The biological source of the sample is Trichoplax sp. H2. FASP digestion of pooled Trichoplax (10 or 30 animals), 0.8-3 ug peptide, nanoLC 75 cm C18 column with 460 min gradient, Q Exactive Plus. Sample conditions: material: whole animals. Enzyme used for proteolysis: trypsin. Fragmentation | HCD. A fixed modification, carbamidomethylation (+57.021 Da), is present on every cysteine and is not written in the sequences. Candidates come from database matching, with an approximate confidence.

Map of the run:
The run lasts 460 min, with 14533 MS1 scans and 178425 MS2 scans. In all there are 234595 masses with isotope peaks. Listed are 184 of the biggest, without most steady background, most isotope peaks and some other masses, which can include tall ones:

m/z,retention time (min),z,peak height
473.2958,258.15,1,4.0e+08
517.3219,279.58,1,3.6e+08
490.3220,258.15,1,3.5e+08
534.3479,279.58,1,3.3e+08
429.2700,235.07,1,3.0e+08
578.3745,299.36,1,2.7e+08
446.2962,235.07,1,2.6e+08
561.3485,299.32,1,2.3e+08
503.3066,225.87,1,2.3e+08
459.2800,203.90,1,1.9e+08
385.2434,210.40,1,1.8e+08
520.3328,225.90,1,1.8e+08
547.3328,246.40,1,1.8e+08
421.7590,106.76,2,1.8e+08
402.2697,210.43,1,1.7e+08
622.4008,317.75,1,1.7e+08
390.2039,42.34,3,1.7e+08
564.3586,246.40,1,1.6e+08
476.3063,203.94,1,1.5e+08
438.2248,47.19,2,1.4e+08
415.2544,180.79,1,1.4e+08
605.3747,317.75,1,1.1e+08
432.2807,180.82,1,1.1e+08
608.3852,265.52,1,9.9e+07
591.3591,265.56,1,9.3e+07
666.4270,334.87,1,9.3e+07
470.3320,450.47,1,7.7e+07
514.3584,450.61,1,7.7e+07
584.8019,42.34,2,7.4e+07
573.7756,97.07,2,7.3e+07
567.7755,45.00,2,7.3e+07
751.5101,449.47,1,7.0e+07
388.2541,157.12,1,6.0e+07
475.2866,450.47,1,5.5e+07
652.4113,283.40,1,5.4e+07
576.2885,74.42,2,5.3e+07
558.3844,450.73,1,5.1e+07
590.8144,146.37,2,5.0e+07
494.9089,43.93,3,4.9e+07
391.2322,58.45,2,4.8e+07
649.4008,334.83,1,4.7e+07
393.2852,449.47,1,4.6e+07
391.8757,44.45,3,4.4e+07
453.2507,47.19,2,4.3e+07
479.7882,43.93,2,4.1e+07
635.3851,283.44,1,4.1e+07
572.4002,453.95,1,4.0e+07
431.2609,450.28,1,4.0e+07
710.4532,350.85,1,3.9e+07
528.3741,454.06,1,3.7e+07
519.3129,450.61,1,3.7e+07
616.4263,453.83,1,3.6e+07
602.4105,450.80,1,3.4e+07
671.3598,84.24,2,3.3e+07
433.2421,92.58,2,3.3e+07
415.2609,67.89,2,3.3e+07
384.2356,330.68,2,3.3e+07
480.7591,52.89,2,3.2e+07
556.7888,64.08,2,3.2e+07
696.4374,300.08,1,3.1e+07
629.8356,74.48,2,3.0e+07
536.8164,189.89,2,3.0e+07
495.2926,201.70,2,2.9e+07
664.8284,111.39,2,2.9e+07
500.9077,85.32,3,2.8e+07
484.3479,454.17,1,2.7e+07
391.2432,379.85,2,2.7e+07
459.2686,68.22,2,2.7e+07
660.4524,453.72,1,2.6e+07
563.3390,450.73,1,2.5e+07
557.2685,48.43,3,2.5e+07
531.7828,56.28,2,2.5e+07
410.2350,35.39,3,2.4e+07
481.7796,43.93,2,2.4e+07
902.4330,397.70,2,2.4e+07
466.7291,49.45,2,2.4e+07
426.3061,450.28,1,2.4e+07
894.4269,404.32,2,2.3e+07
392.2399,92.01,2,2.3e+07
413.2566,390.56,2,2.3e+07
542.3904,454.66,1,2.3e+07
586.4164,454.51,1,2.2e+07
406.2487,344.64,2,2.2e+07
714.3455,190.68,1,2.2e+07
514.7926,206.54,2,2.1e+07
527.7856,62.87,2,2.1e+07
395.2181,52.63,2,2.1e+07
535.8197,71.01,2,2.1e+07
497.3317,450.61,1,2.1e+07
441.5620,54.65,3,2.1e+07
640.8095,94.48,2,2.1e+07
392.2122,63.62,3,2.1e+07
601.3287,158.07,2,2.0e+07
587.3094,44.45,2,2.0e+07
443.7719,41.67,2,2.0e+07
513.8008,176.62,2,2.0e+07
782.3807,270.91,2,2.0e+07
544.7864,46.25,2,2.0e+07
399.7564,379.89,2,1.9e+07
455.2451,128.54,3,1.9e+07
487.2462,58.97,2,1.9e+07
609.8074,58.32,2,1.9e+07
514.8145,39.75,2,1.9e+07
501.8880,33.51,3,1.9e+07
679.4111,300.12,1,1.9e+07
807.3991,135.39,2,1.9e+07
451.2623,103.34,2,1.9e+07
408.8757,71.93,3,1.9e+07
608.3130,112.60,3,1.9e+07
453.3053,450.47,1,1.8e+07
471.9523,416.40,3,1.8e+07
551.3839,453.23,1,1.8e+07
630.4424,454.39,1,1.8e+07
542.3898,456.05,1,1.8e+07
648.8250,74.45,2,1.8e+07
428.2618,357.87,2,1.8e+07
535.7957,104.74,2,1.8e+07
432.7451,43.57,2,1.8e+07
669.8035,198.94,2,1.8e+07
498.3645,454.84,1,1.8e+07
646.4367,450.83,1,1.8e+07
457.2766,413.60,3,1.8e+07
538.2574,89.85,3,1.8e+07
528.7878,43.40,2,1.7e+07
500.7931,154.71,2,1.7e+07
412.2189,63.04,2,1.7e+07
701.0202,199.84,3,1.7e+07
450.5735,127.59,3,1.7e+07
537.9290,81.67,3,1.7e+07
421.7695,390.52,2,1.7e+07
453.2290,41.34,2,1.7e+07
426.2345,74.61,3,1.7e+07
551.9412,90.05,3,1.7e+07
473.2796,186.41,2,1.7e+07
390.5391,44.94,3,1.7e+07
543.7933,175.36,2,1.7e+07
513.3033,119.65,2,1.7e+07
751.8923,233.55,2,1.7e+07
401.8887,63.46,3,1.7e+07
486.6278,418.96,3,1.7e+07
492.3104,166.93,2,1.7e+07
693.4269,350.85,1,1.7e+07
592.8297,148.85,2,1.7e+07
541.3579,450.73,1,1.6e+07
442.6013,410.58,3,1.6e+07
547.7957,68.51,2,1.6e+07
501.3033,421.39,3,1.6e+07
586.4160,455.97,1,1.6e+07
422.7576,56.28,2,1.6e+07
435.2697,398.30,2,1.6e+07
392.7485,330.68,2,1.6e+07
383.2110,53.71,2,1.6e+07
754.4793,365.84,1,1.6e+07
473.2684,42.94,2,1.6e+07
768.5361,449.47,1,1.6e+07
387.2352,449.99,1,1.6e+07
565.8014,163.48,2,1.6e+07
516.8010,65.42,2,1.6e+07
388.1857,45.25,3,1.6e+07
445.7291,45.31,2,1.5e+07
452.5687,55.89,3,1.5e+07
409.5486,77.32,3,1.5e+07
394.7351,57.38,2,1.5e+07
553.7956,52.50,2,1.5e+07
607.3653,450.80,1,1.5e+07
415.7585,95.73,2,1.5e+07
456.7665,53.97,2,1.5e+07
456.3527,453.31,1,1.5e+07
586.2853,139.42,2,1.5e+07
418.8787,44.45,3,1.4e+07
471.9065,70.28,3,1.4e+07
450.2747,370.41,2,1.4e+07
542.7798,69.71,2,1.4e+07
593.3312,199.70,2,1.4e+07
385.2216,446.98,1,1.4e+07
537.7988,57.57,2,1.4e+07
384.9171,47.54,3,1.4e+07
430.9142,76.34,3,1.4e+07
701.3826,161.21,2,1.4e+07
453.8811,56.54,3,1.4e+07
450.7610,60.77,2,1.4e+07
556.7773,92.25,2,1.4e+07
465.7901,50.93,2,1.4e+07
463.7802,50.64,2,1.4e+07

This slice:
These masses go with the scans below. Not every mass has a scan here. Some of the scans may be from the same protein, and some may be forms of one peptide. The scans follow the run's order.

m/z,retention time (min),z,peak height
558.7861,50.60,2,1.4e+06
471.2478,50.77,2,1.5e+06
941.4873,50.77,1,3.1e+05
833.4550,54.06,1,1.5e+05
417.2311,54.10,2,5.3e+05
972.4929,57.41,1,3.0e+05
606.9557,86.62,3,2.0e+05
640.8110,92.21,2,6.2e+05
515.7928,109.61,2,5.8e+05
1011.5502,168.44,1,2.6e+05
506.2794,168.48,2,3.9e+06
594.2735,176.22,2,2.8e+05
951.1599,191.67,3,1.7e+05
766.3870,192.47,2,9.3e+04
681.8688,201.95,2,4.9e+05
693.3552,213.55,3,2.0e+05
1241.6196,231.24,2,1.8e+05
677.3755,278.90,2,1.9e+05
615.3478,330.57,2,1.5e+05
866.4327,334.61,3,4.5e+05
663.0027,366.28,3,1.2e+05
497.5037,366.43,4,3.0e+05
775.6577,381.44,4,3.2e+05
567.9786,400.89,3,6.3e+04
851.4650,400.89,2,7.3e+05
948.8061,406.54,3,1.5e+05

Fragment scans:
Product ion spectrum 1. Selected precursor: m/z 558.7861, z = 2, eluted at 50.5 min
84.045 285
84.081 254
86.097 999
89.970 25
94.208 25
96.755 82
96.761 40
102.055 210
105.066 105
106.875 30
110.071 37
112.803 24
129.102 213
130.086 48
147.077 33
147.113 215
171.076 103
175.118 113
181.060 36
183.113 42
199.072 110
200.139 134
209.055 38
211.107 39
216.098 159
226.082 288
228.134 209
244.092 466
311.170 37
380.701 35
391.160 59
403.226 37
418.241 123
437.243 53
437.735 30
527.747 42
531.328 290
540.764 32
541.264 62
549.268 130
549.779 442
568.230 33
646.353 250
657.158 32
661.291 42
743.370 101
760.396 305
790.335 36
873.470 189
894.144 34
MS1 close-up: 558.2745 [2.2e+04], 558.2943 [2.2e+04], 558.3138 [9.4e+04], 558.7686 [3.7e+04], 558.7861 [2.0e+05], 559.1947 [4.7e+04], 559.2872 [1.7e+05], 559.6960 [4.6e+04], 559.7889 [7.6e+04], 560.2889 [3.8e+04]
Possible peptides:
  ENLNDIRDK [probable, 95%]
Source protein: 60S acidic ribosomal protein P0 (TRIADDRAFT_63360, B3S429, Trichoplax adhaerens)
Fragment ions:
E-H2O immonium: 84.045
K-NH3 immonium: 84.081
L/I immonium: 86.097
a1: 102.055
y1-H2O: 129.102
y1-NH3: 130.086
y1: 147.113
internal-NL-CO: 200.139
a2: 216.098
b2-H2O: 226.082
internal-NL: 228.134
b2: 244.092
y6^2+: 380.701
y3: 418.241
y7^2+: 437.243
y4: 531.328
prec-H2O^2+: 549.779
b5-H2O: 568.230
y5: 646.353
y6-NH3: 743.370
y6: 760.396
y7: 873.470

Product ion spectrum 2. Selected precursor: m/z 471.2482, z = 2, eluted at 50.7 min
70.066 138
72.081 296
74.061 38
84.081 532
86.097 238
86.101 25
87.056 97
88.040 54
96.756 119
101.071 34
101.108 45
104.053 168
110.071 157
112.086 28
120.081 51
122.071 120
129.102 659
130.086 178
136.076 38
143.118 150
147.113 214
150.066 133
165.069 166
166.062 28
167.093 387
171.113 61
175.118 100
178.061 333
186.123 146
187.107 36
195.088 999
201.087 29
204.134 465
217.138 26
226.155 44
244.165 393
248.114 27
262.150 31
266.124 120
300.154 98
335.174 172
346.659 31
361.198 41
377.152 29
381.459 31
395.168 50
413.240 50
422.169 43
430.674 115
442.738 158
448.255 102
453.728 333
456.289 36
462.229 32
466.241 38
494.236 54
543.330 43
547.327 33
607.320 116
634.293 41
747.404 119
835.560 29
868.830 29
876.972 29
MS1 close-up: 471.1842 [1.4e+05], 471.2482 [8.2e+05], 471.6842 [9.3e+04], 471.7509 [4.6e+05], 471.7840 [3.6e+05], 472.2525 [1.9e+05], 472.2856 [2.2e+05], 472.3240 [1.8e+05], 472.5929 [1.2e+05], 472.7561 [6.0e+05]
Possible peptides:
  GHAEVLMGK [secure, 99%]
Source protein: 60S acidic ribosomal protein P0 (TRIADDRAFT_63360, B3S429, Trichoplax adhaerens)
Fragment ions:
V immonium: 72.081
K-NH3 immonium: 84.081
L/I immonium: 86.097
K immonium: 101.108
M immonium: 104.053
H immonium: 110.071
y1-H2O: 129.102
y1-NH3: 130.086
y1: 147.113
a2: 167.093
y2-H2O: 186.123
y2-NH3: 187.107
b2: 195.088
internal-AE: 201.087
y2: 204.134
b3-H2O: 248.114
b3: 266.124
internal-AEV: 300.154
y3: 335.174
b4-H2O: 377.152
b4: 395.168
internal-AEVL: 413.240
y8^2+: 442.738
y4: 448.255
a5: 466.241
b5: 494.236
y5: 547.327
b6: 607.320
y7: 747.404

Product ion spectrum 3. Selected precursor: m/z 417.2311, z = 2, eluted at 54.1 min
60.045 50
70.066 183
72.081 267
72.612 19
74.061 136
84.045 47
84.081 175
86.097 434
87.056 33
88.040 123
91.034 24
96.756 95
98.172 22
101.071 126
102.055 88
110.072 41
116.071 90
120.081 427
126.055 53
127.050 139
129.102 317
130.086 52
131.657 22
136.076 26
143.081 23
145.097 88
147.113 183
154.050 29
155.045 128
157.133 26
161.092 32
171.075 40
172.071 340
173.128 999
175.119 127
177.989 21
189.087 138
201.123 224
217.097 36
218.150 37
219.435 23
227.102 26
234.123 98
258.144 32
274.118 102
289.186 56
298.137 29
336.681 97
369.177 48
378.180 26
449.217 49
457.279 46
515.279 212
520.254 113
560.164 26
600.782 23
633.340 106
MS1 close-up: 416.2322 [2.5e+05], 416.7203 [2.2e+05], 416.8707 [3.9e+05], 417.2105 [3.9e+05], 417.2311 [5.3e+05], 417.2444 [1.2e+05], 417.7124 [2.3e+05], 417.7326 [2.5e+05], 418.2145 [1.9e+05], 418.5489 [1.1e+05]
Possible peptides:
  TVLAACAK [secure, 99%]
Source protein: 3-beta hydroxysteroid dehydrogenase/isomerase domain-containing protein (TRIADDRAFT_19972, B3RM41, Trichoplax adhaerens)
Fragment ions:
V immonium: 72.081
a1: 74.061
K-NH3 immonium: 84.081
L/I immonium: 86.097
y1-H2O: 129.102
y1-NH3: 130.086
y1: 147.113
a2: 173.128
b2: 201.123
y2: 218.150
y3: 378.180
y4: 449.217
y5: 520.254
y6: 633.340

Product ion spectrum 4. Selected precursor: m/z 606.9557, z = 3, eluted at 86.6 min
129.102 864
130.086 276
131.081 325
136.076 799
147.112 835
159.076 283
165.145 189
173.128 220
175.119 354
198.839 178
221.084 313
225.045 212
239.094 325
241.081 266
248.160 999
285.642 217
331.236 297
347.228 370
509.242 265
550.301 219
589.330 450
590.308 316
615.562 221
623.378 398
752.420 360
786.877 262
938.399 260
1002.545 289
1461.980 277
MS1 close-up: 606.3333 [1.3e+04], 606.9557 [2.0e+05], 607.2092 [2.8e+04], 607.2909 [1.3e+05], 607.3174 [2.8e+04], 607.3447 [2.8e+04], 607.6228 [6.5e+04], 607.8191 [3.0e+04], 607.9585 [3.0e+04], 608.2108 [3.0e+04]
Possible peptides:
  SAVHNQDGEEEYLVTK [secure, 99%]
Source protein: Uncharacterized protein (TRIADDRAFT_51396, B3RIW7, Trichoplax adhaerens)
Fragment ions:
y1-H2O: 129.102
y1-NH3: 130.086
a2: 131.081
Y immonium: 136.076
y1: 147.112
b2: 159.076
y2: 248.160
y3: 347.228
b5: 509.242
y5: 623.378
y6: 752.420
b9: 938.399

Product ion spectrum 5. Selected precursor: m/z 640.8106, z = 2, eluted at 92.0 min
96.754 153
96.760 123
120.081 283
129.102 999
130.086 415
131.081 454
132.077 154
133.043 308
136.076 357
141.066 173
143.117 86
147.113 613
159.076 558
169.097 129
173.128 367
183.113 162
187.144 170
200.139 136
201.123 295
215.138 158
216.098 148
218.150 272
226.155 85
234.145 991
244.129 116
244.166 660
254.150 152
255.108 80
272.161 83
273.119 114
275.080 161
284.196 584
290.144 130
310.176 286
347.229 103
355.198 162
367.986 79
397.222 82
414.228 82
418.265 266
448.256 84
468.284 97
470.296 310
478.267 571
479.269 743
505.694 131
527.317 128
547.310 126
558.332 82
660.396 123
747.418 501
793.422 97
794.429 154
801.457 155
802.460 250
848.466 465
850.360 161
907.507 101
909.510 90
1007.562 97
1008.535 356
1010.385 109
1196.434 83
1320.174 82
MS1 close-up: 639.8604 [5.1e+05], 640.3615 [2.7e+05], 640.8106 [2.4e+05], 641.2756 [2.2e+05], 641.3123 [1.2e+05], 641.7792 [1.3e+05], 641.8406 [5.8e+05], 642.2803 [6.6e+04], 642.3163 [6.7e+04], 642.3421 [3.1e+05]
Possible peptides:
  GTNCTSLEAISK [secure, 99%]
Source protein: 3-beta hydroxysteroid dehydrogenase/isomerase domain-containing protein (TRIADDRAFT_19972, B3RM41, Trichoplax adhaerens)
Fragment ions:
y1-H2O: 129.102
y1-NH3: 130.086
a2: 131.081
C(cam) immonium: 133.043
b2-H2O: 141.066
y1: 147.113
b2: 159.076
y2: 234.145
internal-AIS-H2O: 254.150
b3-H2O: 255.108
internal-AIS: 272.161
b3: 273.119
y3: 347.229
y4: 418.265
y5: 547.310
y6: 660.396
y7: 747.418
y8: 848.466

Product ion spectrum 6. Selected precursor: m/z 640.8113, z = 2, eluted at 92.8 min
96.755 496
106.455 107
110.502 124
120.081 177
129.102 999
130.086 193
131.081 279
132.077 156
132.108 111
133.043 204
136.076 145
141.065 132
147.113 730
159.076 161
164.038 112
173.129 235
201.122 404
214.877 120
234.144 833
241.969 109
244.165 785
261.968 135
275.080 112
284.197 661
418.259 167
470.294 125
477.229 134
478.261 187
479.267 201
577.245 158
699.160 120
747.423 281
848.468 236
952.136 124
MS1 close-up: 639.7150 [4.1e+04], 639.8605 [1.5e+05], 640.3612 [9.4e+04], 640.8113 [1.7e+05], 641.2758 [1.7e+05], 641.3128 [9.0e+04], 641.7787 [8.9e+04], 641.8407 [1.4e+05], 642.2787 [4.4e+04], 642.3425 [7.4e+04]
The same precursor as scan 5. Shared peaks include scan 5's b2, y1, y2, y4, y7 and y8.
Possible peptides:
  GTNCTSLEAISK [secure, 99%]
Source protein: 3-beta hydroxysteroid dehydrogenase/isomerase domain-containing protein (TRIADDRAFT_19972, B3RM41, Trichoplax adhaerens)
Fragment ions:
y1-H2O: 129.102
y1-NH3: 130.086
a2: 131.081
C(cam) immonium: 133.043
b2-H2O: 141.065
y1: 147.113
b2: 159.076
y2: 234.144
y4: 418.259
y7: 747.423
y8: 848.468

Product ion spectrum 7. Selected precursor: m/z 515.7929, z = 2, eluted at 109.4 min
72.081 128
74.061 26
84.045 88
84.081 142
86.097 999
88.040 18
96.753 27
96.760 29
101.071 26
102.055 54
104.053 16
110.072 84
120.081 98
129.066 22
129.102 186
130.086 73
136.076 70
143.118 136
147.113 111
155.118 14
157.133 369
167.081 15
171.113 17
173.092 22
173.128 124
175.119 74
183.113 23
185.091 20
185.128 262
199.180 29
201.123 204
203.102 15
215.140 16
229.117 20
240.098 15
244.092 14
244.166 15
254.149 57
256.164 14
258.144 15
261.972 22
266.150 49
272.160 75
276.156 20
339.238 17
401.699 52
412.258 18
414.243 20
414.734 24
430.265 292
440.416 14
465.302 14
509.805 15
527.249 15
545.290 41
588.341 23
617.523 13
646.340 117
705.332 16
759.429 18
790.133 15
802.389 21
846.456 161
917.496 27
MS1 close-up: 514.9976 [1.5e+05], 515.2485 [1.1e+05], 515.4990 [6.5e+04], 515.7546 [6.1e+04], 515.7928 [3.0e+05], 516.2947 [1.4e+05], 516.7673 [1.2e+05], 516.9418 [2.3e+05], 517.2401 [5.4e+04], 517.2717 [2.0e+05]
Possible peptides:
  LASITDPSVK [secure, 99%]
Source protein: 3-beta hydroxysteroid dehydrogenase/isomerase domain-containing protein (TRIADDRAFT_19972, B3RM41, Trichoplax adhaerens)
Fragment ions:
V immonium: 72.081
T immonium: 74.061
K-NH3 immonium: 84.081
L/I immonium: 86.097
D immonium: 88.040
y1-H2O: 129.102
y1-NH3: 130.086
y1: 147.113
a2: 157.133
internal-PS-H2O: 167.081
internal-SI-CO: 173.128
internal-SI-H2O: 183.113
internal-PS: 185.091
b2: 185.128
internal-SI: 201.123
internal-IT: 215.140
a3: 244.166
b3-H2O: 254.149
b3: 272.160
y4-H2O: 412.258
y4: 430.265
y5: 545.290
y6: 646.340
y7: 759.429
y8: 846.456
y9: 917.496

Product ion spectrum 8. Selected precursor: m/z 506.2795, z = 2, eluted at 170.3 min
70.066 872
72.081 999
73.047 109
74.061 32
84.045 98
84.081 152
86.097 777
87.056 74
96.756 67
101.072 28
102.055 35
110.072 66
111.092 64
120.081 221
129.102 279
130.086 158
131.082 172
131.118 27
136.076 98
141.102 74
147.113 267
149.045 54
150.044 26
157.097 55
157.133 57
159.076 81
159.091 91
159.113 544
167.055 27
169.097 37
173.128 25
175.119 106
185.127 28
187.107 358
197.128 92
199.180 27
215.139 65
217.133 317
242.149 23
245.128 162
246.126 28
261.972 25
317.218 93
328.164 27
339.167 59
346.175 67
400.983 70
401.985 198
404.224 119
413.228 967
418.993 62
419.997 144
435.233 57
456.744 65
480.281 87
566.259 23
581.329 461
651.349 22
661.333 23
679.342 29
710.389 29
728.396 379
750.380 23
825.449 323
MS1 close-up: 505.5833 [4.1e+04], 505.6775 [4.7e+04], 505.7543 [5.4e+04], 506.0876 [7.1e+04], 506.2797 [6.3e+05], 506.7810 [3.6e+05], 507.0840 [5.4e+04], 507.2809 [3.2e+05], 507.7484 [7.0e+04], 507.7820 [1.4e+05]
Possible peptides:
  VSPFTYGLK [secure, 99%]
Source protein: 60S acidic ribosomal protein P0 (TRIADDRAFT_63360, B3S429, Trichoplax adhaerens)
Fragment ions:
P immonium: 70.066
V immonium: 72.081
T immonium: 74.061
K-NH3 immonium: 84.081
L/I immonium: 86.097
F immonium: 120.081
y1-H2O: 129.102
y1-NH3: 130.086
Y immonium: 136.076
y1: 147.113
a2: 159.113
b2-H2O: 169.097
b2: 187.107
internal-PF-CO: 217.133
internal-PF: 245.128
y3: 317.218
internal-PFT-H2O: 328.164
internal-PFT: 346.175
y7-H2O^2+: 404.224
y7^2+: 413.228
y8^2+: 456.744
y4: 480.281
internal-PFTYG: 566.259
y5: 581.329
internal-PFTYGL: 679.342
y6-H2O: 710.389
y6: 728.396
y7: 825.449

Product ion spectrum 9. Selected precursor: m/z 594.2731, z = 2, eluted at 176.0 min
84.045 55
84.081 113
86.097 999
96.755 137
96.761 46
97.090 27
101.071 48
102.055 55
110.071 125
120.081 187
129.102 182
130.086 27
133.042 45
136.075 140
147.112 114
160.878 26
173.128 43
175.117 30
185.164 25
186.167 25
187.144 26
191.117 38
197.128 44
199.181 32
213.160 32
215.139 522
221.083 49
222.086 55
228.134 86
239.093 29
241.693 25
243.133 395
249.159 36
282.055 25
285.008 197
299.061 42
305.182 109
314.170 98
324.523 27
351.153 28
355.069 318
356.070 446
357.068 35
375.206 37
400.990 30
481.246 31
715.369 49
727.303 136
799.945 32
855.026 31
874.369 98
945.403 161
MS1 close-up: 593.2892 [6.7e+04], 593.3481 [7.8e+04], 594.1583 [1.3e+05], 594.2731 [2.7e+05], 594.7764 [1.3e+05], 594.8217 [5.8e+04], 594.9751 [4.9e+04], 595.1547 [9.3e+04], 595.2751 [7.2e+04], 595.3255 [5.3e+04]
Possible peptides:
  LEAFCFDGTK [secure, 99%]
Source protein: Eukaryotic translation initiation factor 4C (TRIADDRAFT_50975, B3S9T6, Trichoplax adhaerens)
Fragment ions:
E-H2O immonium: 84.045
K-NH3 immonium: 84.081
L/I immonium: 86.097
E immonium: 102.055
F immonium: 120.081
y1-H2O: 129.102
y1-NH3: 130.086
C(cam) immonium: 133.042
y1: 147.112
a2: 215.139
b2: 243.133
y3: 305.182
b3: 314.170
y6: 727.303
y7: 874.369
y8: 945.403

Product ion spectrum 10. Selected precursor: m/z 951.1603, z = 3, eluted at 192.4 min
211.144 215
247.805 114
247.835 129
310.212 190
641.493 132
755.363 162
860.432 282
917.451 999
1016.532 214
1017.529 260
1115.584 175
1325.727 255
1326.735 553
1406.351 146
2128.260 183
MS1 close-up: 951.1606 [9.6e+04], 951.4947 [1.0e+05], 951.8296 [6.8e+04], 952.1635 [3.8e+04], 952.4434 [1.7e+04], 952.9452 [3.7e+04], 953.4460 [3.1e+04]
Possible peptides:
  QIKDAPQNSEISSQPIVVGPTVDSDVK [uncertain, 60%]
Source protein: Uncharacterized protein (TRIADDRAFT_63185, B3RM76, Trichoplax adhaerens), if the peptide is right
Fragment ions:
internal-PI: 211.144
internal-PIV: 310.212
b14-NH3^2+: 755.363
y8: 860.432
y9: 917.451
y10: 1016.532
y10 isotope: 1017.529
y11: 1115.584
y13: 1325.727

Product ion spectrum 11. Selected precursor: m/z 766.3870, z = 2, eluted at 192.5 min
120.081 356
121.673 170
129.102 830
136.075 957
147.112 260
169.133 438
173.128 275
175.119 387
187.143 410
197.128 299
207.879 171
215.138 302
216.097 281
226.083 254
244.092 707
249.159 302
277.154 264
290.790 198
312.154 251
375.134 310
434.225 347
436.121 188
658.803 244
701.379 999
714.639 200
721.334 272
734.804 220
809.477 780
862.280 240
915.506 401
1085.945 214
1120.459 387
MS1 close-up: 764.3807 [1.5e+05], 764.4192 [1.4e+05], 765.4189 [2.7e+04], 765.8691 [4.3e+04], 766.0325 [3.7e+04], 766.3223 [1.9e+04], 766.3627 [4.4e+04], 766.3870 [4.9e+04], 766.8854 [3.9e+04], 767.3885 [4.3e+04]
Possible peptides:
  NEMEIITPAVEGTK [probable, 90%]
Source protein: 3-beta hydroxysteroid dehydrogenase/isomerase domain-containing protein (TRIADDRAFT_19972, B3RM41, Trichoplax adhaerens)
Fragment ions:
y1-H2O: 129.102
y1: 147.112
a2: 216.097
b2-H2O: 226.083
b2: 244.092
b3: 375.134
y4: 434.225
y7: 701.379
y9: 915.506

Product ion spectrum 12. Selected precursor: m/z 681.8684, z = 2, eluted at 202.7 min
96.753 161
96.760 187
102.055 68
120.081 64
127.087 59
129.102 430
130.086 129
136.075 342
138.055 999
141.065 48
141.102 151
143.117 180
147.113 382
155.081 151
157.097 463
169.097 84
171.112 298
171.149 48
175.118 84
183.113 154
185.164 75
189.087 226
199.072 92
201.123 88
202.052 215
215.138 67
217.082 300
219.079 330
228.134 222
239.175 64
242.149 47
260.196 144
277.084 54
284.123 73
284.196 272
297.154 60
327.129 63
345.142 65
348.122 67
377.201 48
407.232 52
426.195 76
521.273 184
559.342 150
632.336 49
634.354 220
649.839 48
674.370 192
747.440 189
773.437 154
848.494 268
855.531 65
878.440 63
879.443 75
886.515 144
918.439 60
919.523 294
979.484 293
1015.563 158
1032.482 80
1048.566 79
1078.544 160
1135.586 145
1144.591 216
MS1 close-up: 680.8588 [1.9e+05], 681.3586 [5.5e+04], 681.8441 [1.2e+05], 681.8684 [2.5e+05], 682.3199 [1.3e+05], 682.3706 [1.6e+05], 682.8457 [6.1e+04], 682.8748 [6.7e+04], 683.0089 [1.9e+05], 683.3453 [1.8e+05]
Possible peptides:
  VGASEATLLNM[Oxidation]LK [secure, 99%]
Source protein: 60S acidic ribosomal protein P0 (TRIADDRAFT_63360, B3S429, Trichoplax adhaerens)
Fragment ions:
E immonium: 102.055
a2: 129.102
y1-NH3: 130.086
y1: 147.113
b2: 157.097
b3: 228.134
y2: 260.196
b4-H2O: 297.154
internal-GASE: 345.142
y3: 407.232
b5-H2O: 426.195
y4: 521.273
y12^2+: 632.336
y5: 634.354
y6: 747.440
y7: 848.494
y8-CH4SO: 855.531
y8: 919.523
y9: 1048.566
y10: 1135.586

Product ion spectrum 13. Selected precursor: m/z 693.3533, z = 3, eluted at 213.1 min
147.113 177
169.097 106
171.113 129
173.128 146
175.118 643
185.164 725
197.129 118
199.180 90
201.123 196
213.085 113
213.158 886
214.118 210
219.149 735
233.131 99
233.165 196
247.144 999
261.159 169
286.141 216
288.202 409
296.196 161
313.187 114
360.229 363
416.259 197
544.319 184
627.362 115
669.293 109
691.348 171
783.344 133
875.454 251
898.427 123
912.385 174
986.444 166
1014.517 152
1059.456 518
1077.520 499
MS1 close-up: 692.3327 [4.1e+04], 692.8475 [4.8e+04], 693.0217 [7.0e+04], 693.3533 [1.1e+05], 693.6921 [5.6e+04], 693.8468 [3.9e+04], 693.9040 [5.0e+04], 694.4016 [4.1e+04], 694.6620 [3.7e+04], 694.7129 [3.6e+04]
Possible peptides:
  VFIVNVDNVGSNQM[Oxidation]QQIR picked at isotope +1 [favoured, 80%]
  VFIVN[Deamidated]VDNVGSNQM[Oxidation]QQIR [outside chance, 5%]
  VFIVNVDN[Deamidated]VGSNQM[Oxidation]QQIR [outside chance, 5%]
Deamidation and a 13C precursor both add about 1 Da.
Source protein: 60S acidic ribosomal protein P0 (TRIADDRAFT_63360, B3S429, Trichoplax adhaerens)
Fragment ions, taking the likeliest candidate:
y1: 175.118
internal-IV-CO: 185.164
internal-IV: 213.158
internal-VN: 214.118
a2: 219.149
internal-FI-CO: 233.165
b2: 247.144
internal-FI: 261.159
y2: 288.202
internal-VNV: 313.187
b3: 360.229
y3: 416.259
y4: 544.319
y5: 691.348
y9: 1077.520

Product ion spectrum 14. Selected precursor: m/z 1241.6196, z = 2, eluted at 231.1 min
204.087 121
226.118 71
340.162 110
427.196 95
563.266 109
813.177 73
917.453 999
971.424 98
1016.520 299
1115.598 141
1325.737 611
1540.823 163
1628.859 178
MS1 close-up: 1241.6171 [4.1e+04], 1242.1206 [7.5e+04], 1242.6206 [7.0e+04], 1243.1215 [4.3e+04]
Possible peptides:
  DAPQNSEISSQPIVVGPTVDSDVK [probable, 90%]
Source protein: Uncharacterized protein (TRIADDRAFT_63185, B3RM76, Trichoplax adhaerens)
Fragment ions:
internal-PQ: 226.118
internal-PQN: 340.162
internal-PQNS: 427.196
y5: 563.266
y9: 917.453
y10: 1016.520
y11: 1115.598
y13: 1325.737
y15: 1540.823

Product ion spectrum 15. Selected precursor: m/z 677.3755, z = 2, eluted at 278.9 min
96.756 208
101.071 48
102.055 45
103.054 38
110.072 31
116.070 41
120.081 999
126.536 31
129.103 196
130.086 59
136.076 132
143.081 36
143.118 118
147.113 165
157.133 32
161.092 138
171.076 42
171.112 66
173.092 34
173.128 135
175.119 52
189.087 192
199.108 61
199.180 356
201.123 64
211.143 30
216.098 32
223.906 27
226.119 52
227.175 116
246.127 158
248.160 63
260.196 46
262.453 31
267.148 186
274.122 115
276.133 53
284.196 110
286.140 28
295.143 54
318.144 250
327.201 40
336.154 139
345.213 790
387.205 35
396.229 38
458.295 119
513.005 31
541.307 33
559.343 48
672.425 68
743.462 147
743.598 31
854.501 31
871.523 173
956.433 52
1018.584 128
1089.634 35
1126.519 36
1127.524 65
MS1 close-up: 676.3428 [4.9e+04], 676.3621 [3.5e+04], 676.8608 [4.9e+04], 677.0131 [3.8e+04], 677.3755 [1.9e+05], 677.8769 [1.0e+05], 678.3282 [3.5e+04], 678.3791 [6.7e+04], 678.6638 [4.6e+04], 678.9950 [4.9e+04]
Possible peptides:
  TSFFQALTIPTK [secure, 99%]
Source protein: 60S acidic ribosomal protein P0 (TRIADDRAFT_63360, B3S429, Trichoplax adhaerens)
Fragment ions:
Q immonium: 101.071
F immonium: 120.081
y1-H2O: 129.103
y1-NH3: 130.086
y1: 147.113
a2: 161.092
b2-H2O: 171.076
internal-PT-CO: 171.112
b2: 189.087
internal-PT: 199.108
internal-IP: 211.143
y2: 248.160
internal-FF-CO: 267.148
internal-FQ: 276.133
internal-FF: 295.143
b3-H2O: 318.144
y3-H2O: 327.201
b3: 336.154
y3: 345.213
y4: 458.295
y5: 559.343
y6: 672.425
y7: 743.462
y8-NH3: 854.501
y8: 871.523
y9: 1018.584

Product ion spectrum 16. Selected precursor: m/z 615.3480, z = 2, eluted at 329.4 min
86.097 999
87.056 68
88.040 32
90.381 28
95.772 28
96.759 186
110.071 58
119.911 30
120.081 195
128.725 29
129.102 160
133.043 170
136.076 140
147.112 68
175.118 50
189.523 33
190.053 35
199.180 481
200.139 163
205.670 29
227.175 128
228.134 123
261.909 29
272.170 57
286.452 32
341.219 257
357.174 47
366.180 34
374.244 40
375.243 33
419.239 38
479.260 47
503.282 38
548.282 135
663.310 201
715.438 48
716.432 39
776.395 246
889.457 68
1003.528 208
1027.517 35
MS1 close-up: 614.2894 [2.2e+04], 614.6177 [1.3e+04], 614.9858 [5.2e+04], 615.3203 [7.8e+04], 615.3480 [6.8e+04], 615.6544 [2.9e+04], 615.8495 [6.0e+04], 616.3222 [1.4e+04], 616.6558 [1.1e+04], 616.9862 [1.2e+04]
Possible peptides:
  LINLLDEFPR [secure, 99%]
Source protein: 60S acidic ribosomal protein P0 (TRIADDRAFT_63360, B3S429, Trichoplax adhaerens)
Fragment ions:
L/I immonium: 86.097
N immonium: 87.056
D immonium: 88.040
F immonium: 120.081
y1: 175.118
a2: 199.180
internal-IN-CO: 200.139
b2: 227.175
internal-IN: 228.134
y2: 272.170
b3: 341.219
y3: 419.239
y4: 548.282
y5: 663.310
y6: 776.395
y8: 1003.528

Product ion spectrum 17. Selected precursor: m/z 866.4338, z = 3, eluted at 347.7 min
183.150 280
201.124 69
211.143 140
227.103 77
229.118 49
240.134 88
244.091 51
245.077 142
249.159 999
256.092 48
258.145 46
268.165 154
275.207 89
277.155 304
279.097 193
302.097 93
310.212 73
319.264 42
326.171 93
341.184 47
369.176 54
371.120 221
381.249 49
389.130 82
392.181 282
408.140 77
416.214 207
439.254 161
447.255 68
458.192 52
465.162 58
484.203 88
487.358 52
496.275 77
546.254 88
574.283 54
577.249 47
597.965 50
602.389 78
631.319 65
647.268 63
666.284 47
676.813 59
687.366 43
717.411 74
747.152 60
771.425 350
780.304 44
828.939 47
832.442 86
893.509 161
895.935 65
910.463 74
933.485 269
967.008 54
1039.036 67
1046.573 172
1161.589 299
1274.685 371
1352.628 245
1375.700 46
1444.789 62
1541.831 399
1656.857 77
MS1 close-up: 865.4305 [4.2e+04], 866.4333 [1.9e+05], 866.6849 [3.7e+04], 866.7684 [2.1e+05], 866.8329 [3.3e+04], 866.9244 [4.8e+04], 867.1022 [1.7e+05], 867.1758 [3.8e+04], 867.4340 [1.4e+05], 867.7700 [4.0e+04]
Possible peptides:
  IYDEGSIYDPAVLDITDDDIVKK [secure, 99%]
Source protein: 60S acidic ribosomal protein P0 (TRIADDRAFT_63360, B3S429, Trichoplax adhaerens)
Fragment ions:
internal-SI: 201.124
internal-LD: 229.118
internal-GSI-H2O: 240.134
internal-DE: 245.077
a2: 249.159
internal-GSI: 258.145
internal-PAV: 268.165
y2: 275.207
b2: 277.155
internal-YD: 279.097
internal-DEG: 302.097
internal-PAVL: 381.249
internal-DEGS: 389.130
b3: 392.181
internal-YDE: 408.140
internal-YDEG: 465.162
y4: 487.358
internal-PAVLD: 496.275
y5: 602.389
b6-H2O: 647.268
y6: 717.411
y14^2+: 771.425
y15^2+: 828.939
y7: 832.442
y16^2+: 910.463
y8: 933.485
y17^2+: 967.008
y19^2+: 1039.036
y9: 1046.573
y10: 1161.589
y11: 1274.685
y13: 1444.789
y14: 1541.831
y15: 1656.857

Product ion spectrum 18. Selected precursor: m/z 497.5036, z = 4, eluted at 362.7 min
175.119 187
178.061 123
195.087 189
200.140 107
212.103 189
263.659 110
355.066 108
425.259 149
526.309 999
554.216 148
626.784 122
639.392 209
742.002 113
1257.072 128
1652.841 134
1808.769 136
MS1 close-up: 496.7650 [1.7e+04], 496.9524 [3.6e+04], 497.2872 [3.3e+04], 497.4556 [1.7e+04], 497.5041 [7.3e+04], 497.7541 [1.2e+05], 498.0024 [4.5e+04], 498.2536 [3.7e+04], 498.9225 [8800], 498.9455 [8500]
Possible peptides:
  GHMNNNPNLENLLTHIR [probable, 90%]
Source protein: 60S acidic ribosomal protein P0 (TRIADDRAFT_63360, B3S429, Trichoplax adhaerens)
Fragment ions:
y1: 175.119
b2: 195.087
internal-NP: 212.103
y4^2+: 263.659
y3: 425.259
y4: 526.309
b5: 554.216
y5: 639.392

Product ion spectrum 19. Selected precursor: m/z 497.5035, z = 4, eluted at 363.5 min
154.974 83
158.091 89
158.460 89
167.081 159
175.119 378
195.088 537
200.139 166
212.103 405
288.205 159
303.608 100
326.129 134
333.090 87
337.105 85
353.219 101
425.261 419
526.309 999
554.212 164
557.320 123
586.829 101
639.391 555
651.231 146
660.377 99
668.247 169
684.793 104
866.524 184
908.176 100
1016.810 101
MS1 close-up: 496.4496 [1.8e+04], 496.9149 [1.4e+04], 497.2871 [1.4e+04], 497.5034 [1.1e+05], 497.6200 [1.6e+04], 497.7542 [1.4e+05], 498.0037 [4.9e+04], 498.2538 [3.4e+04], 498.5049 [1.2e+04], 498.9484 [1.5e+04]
The same precursor as scan 18. Shared peaks include scan 18's b2, b5, y1, y3, y4 and y5.
Possible peptides:
  GHMNNNPNLENLLTHIR [secure, 99%]
Source protein: 60S acidic ribosomal protein P0 (TRIADDRAFT_63360, B3S429, Trichoplax adhaerens)
Fragment ions:
y1-NH3: 158.091
y1: 175.119
b2: 195.088
internal-NP: 212.103
y2: 288.205
b3: 326.129
y3: 425.261
y4: 526.309
b5: 554.212
y5: 639.391
b6-NH3: 651.231
y11^2+: 660.377
b6: 668.247
y7: 866.524

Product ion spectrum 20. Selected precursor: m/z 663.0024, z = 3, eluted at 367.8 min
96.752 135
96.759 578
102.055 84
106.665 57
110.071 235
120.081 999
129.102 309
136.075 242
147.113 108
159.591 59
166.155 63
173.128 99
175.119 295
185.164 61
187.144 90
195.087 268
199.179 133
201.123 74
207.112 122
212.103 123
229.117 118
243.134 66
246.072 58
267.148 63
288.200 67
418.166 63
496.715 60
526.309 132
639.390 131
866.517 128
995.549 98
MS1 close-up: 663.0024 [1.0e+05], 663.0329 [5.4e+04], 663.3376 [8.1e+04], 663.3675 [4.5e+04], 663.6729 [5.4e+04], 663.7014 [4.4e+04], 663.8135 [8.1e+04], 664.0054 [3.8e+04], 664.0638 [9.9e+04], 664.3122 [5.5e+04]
Same neutral mass as scan 18, at another charge, but 5 min later. The peaks in common include that scan's b2, y1, y4 and y5.
Possible peptides:
  GHMNNNPNLENLLTHIR [probable, 90%]
Source protein: 60S acidic ribosomal protein P0 (TRIADDRAFT_63360, B3S429, Trichoplax adhaerens)
Fragment ions:
E immonium: 102.055
H immonium: 110.071
y1: 175.119
b2: 195.087
y2: 288.200
b9^2+: 496.715
y4: 526.309
y5: 639.390
y7: 866.517
y8: 995.549

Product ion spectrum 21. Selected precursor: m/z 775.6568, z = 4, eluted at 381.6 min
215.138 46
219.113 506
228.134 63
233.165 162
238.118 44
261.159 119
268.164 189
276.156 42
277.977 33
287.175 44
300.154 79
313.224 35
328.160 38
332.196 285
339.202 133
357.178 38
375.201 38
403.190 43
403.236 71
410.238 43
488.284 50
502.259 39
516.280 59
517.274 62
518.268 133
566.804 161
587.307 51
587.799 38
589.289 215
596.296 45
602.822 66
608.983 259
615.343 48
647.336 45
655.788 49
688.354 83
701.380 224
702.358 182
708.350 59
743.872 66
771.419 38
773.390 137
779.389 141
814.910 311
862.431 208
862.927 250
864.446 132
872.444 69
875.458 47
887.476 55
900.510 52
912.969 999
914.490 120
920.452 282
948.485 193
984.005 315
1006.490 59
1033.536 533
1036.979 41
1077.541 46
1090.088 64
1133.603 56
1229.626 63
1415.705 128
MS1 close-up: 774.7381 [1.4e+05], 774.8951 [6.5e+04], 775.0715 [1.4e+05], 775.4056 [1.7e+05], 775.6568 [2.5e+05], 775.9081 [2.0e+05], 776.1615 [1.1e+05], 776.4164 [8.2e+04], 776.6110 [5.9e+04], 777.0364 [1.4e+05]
Possible peptides:
  AFLADPSAFIVAAPVAAAGEAEEAKPAKEEK picked at isotope +1 [secure, 99%]
Source protein: 60S acidic ribosomal protein P0 (TRIADDRAFT_63360, B3S429, Trichoplax adhaerens)
Fragment ions:
b2: 219.113
internal-FL-CO: 233.165
internal-FL: 261.159
internal-APV: 268.164
y2: 276.156
internal-LAD: 300.154
b3: 332.196
internal-VAAP: 339.202
b4: 403.236
internal-PVAAA: 410.238
internal-PSAFI: 516.280
b5: 518.268
y5-NH3: 587.307
y18^3+: 608.983
y6: 701.380
b7: 702.358
y13^2+: 708.350
y14^2+: 743.872
b8: 773.390
y15^2+: 779.389
y16^2+: 814.910
y17^2+: 864.446
y8: 900.510
y18^2+: 912.969
b9: 920.452
y19^2+: 948.485
y20^2+: 984.005
b10: 1033.536
y22^2+: 1090.088
y11: 1229.626
y13: 1415.705

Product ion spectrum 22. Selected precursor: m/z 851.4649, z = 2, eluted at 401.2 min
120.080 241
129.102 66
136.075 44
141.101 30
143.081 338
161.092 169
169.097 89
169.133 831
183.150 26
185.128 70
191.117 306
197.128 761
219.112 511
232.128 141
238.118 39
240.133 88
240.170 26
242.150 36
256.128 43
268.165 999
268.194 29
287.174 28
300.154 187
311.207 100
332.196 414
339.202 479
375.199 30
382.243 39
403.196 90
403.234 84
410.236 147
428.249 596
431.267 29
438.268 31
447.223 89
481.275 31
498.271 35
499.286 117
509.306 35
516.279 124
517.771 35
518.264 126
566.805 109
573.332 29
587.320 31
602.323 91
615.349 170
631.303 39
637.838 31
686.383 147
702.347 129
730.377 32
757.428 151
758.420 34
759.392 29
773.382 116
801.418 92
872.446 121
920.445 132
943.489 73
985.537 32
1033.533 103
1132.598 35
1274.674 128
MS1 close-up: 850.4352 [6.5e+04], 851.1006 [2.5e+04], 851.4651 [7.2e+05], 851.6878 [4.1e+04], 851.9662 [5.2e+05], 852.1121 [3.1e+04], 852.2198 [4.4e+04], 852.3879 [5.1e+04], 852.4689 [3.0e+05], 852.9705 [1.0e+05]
Possible peptides:
  AFLADPSAFIVAAPVAAA [secure, 99%]
Source protein: 60S acidic ribosomal protein P0 (TRIADDRAFT_63360, B3S429, Trichoplax adhaerens)
Fragment ions:
F immonium: 120.080
y2-H2O: 143.081
y2: 161.092
a2: 191.117
b2: 219.112
y3: 232.128
internal-PSA-H2O: 238.118
internal-AAP: 240.133
internal-VAA: 242.150
internal-PSA: 256.128
internal-APV: 268.165
internal-LAD: 300.154
b3: 332.196
internal-VAAP: 339.202
internal-PSAF: 403.196
b4: 403.234
y5: 428.249
internal-AFIV: 431.267
internal-FLAD: 447.223
y6: 499.286
internal-PSAFI: 516.279
b5: 518.264
internal-PSAFIV: 615.349
b7: 702.347
b8: 773.382
b9: 920.445
b10: 1033.533
b11: 1132.598
b13: 1274.674

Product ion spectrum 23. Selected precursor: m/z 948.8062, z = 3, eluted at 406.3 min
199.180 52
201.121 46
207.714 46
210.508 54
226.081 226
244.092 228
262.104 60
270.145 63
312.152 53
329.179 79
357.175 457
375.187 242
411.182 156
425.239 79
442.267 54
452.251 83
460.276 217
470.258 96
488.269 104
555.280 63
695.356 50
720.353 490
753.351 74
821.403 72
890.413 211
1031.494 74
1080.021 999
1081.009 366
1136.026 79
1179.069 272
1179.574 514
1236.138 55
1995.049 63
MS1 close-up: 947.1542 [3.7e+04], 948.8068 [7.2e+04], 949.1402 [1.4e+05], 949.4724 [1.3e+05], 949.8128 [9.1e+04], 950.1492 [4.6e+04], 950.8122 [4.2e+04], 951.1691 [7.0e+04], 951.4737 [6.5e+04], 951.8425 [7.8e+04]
Possible peptides:
  SSSLLPTPPSEEIQDFLIHTFSENR [probable, 90%]
Source protein: Gem-associated protein 2 (TRIADDRAFT_55281, B3RUG6, Trichoplax adhaerens)
Fragment ions:
internal-SL: 201.121
b3-H2O: 244.092
b3: 262.104
b4-H2O: 357.175
b4: 375.187
a5: 460.276
b5-H2O: 470.258
b5: 488.269
y6: 753.351
y7: 890.413
y17^2+: 1031.494
y18^2+: 1080.021
y20^2+: 1179.069
y20^2+ isotope: 1179.574

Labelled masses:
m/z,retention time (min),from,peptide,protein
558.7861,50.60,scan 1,ENLNDIRDK,60S acidic ribosomal protein P0 (B3S429)
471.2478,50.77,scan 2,GHAEVLMGK,60S acidic ribosomal protein P0 (B3S429)
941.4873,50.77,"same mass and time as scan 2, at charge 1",GHAEVLMGK,60S acidic ribosomal protein P0 (B3S429)
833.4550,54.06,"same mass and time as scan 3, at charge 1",TVLAACAK,3-beta hydroxysteroid dehydrogenase/isomerase domain-containing protein (B3RM41)
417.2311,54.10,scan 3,TVLAACAK,3-beta hydroxysteroid dehydrogenase/isomerase domain-containing protein (B3RM41)
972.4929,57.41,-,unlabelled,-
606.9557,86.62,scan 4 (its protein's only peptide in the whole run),SAVHNQDGEEEYLVTK,Uncharacterized protein (B3RIW7) (rests on one peptide)
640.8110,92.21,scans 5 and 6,GTNCTSLEAISK,3-beta hydroxysteroid dehydrogenase/isomerase domain-containing protein (B3RM41)
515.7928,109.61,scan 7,LASITDPSVK,3-beta hydroxysteroid dehydrogenase/isomerase domain-containing protein (B3RM41)
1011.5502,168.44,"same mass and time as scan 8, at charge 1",VSPFTYGLK,60S acidic ribosomal protein P0 (B3S429)
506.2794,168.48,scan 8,VSPFTYGLK,60S acidic ribosomal protein P0 (B3S429)
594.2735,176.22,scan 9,LEAFCFDGTK,Eukaryotic translation initiation factor 4C (B3S9T6)
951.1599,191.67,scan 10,QIKDAPQNSEISSQPIVVGPTVDSDVK (uncertain),"Uncharacterized protein (B3RM76), if the peptide is right"
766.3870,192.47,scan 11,NEMEIITPAVEGTK,3-beta hydroxysteroid dehydrogenase/isomerase domain-containing protein (B3RM41)
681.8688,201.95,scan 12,VGASEATLLNM[Oxidation]LK,60S acidic ribosomal protein P0 (B3S429)
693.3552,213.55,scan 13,VFIVNVDNVGSNQM[Oxidation]QQIR picked at isotope +1 (uncertain),60S acidic ribosomal protein P0 (B3S429)
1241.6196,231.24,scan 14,DAPQNSEISSQPIVVGPTVDSDVK,Uncharacterized protein (B3RM76)
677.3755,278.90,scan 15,TSFFQALTIPTK,60S acidic ribosomal protein P0 (B3S429)
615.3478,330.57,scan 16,LINLLDEFPR,60S acidic ribosomal protein P0 (B3S429)
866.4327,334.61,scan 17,IYDEGSIYDPAVLDITDDDIVKK,60S acidic ribosomal protein P0 (B3S429)
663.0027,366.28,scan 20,GHMNNNPNLENLLTHIR,60S acidic ribosomal protein P0 (B3S429)
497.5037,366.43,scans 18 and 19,GHMNNNPNLENLLTHIR,60S acidic ribosomal protein P0 (B3S429)
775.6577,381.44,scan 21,AFLADPSAFIVAAPVAAAGEAEEAKPAKEEK picked at isotope +1,60S acidic ribosomal protein P0 (B3S429)
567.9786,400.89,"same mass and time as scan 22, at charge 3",AFLADPSAFIVAAPVAAA,60S acidic ribosomal protein P0 (B3S429)
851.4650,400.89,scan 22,AFLADPSAFIVAAPVAAA,60S acidic ribosomal protein P0 (B3S429)
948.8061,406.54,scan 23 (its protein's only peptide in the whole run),SSSLLPTPPSEEIQDFLIHTFSENR,Gem-associated protein 2 (B3RUG6) (rests on one peptide)

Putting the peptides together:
- Scans 1, 2, 8, 12, 13, 15, 16, 17, 18, 19, 20, 21 and 22: 11 peptides of 60S acidic ribosomal protein P0 (TRIADDRAFT_63360, B3S429, Trichoplax adhaerens). These scans cover residues 17-44, 49-57, 67-83, 93-101, 135-146, 167-188, 192-214 and 267-297 of its 314 residues.
- Scans 3, 5, 6, 7 and 11: 4 peptides of 3-beta hydroxysteroid dehydrogenase/isomerase domain-containing protein (TRIADDRAFT_19972, B3RM41, Trichoplax adhaerens). These scans cover residues 98-119, 200-211 and 290-299 of its 356 residues.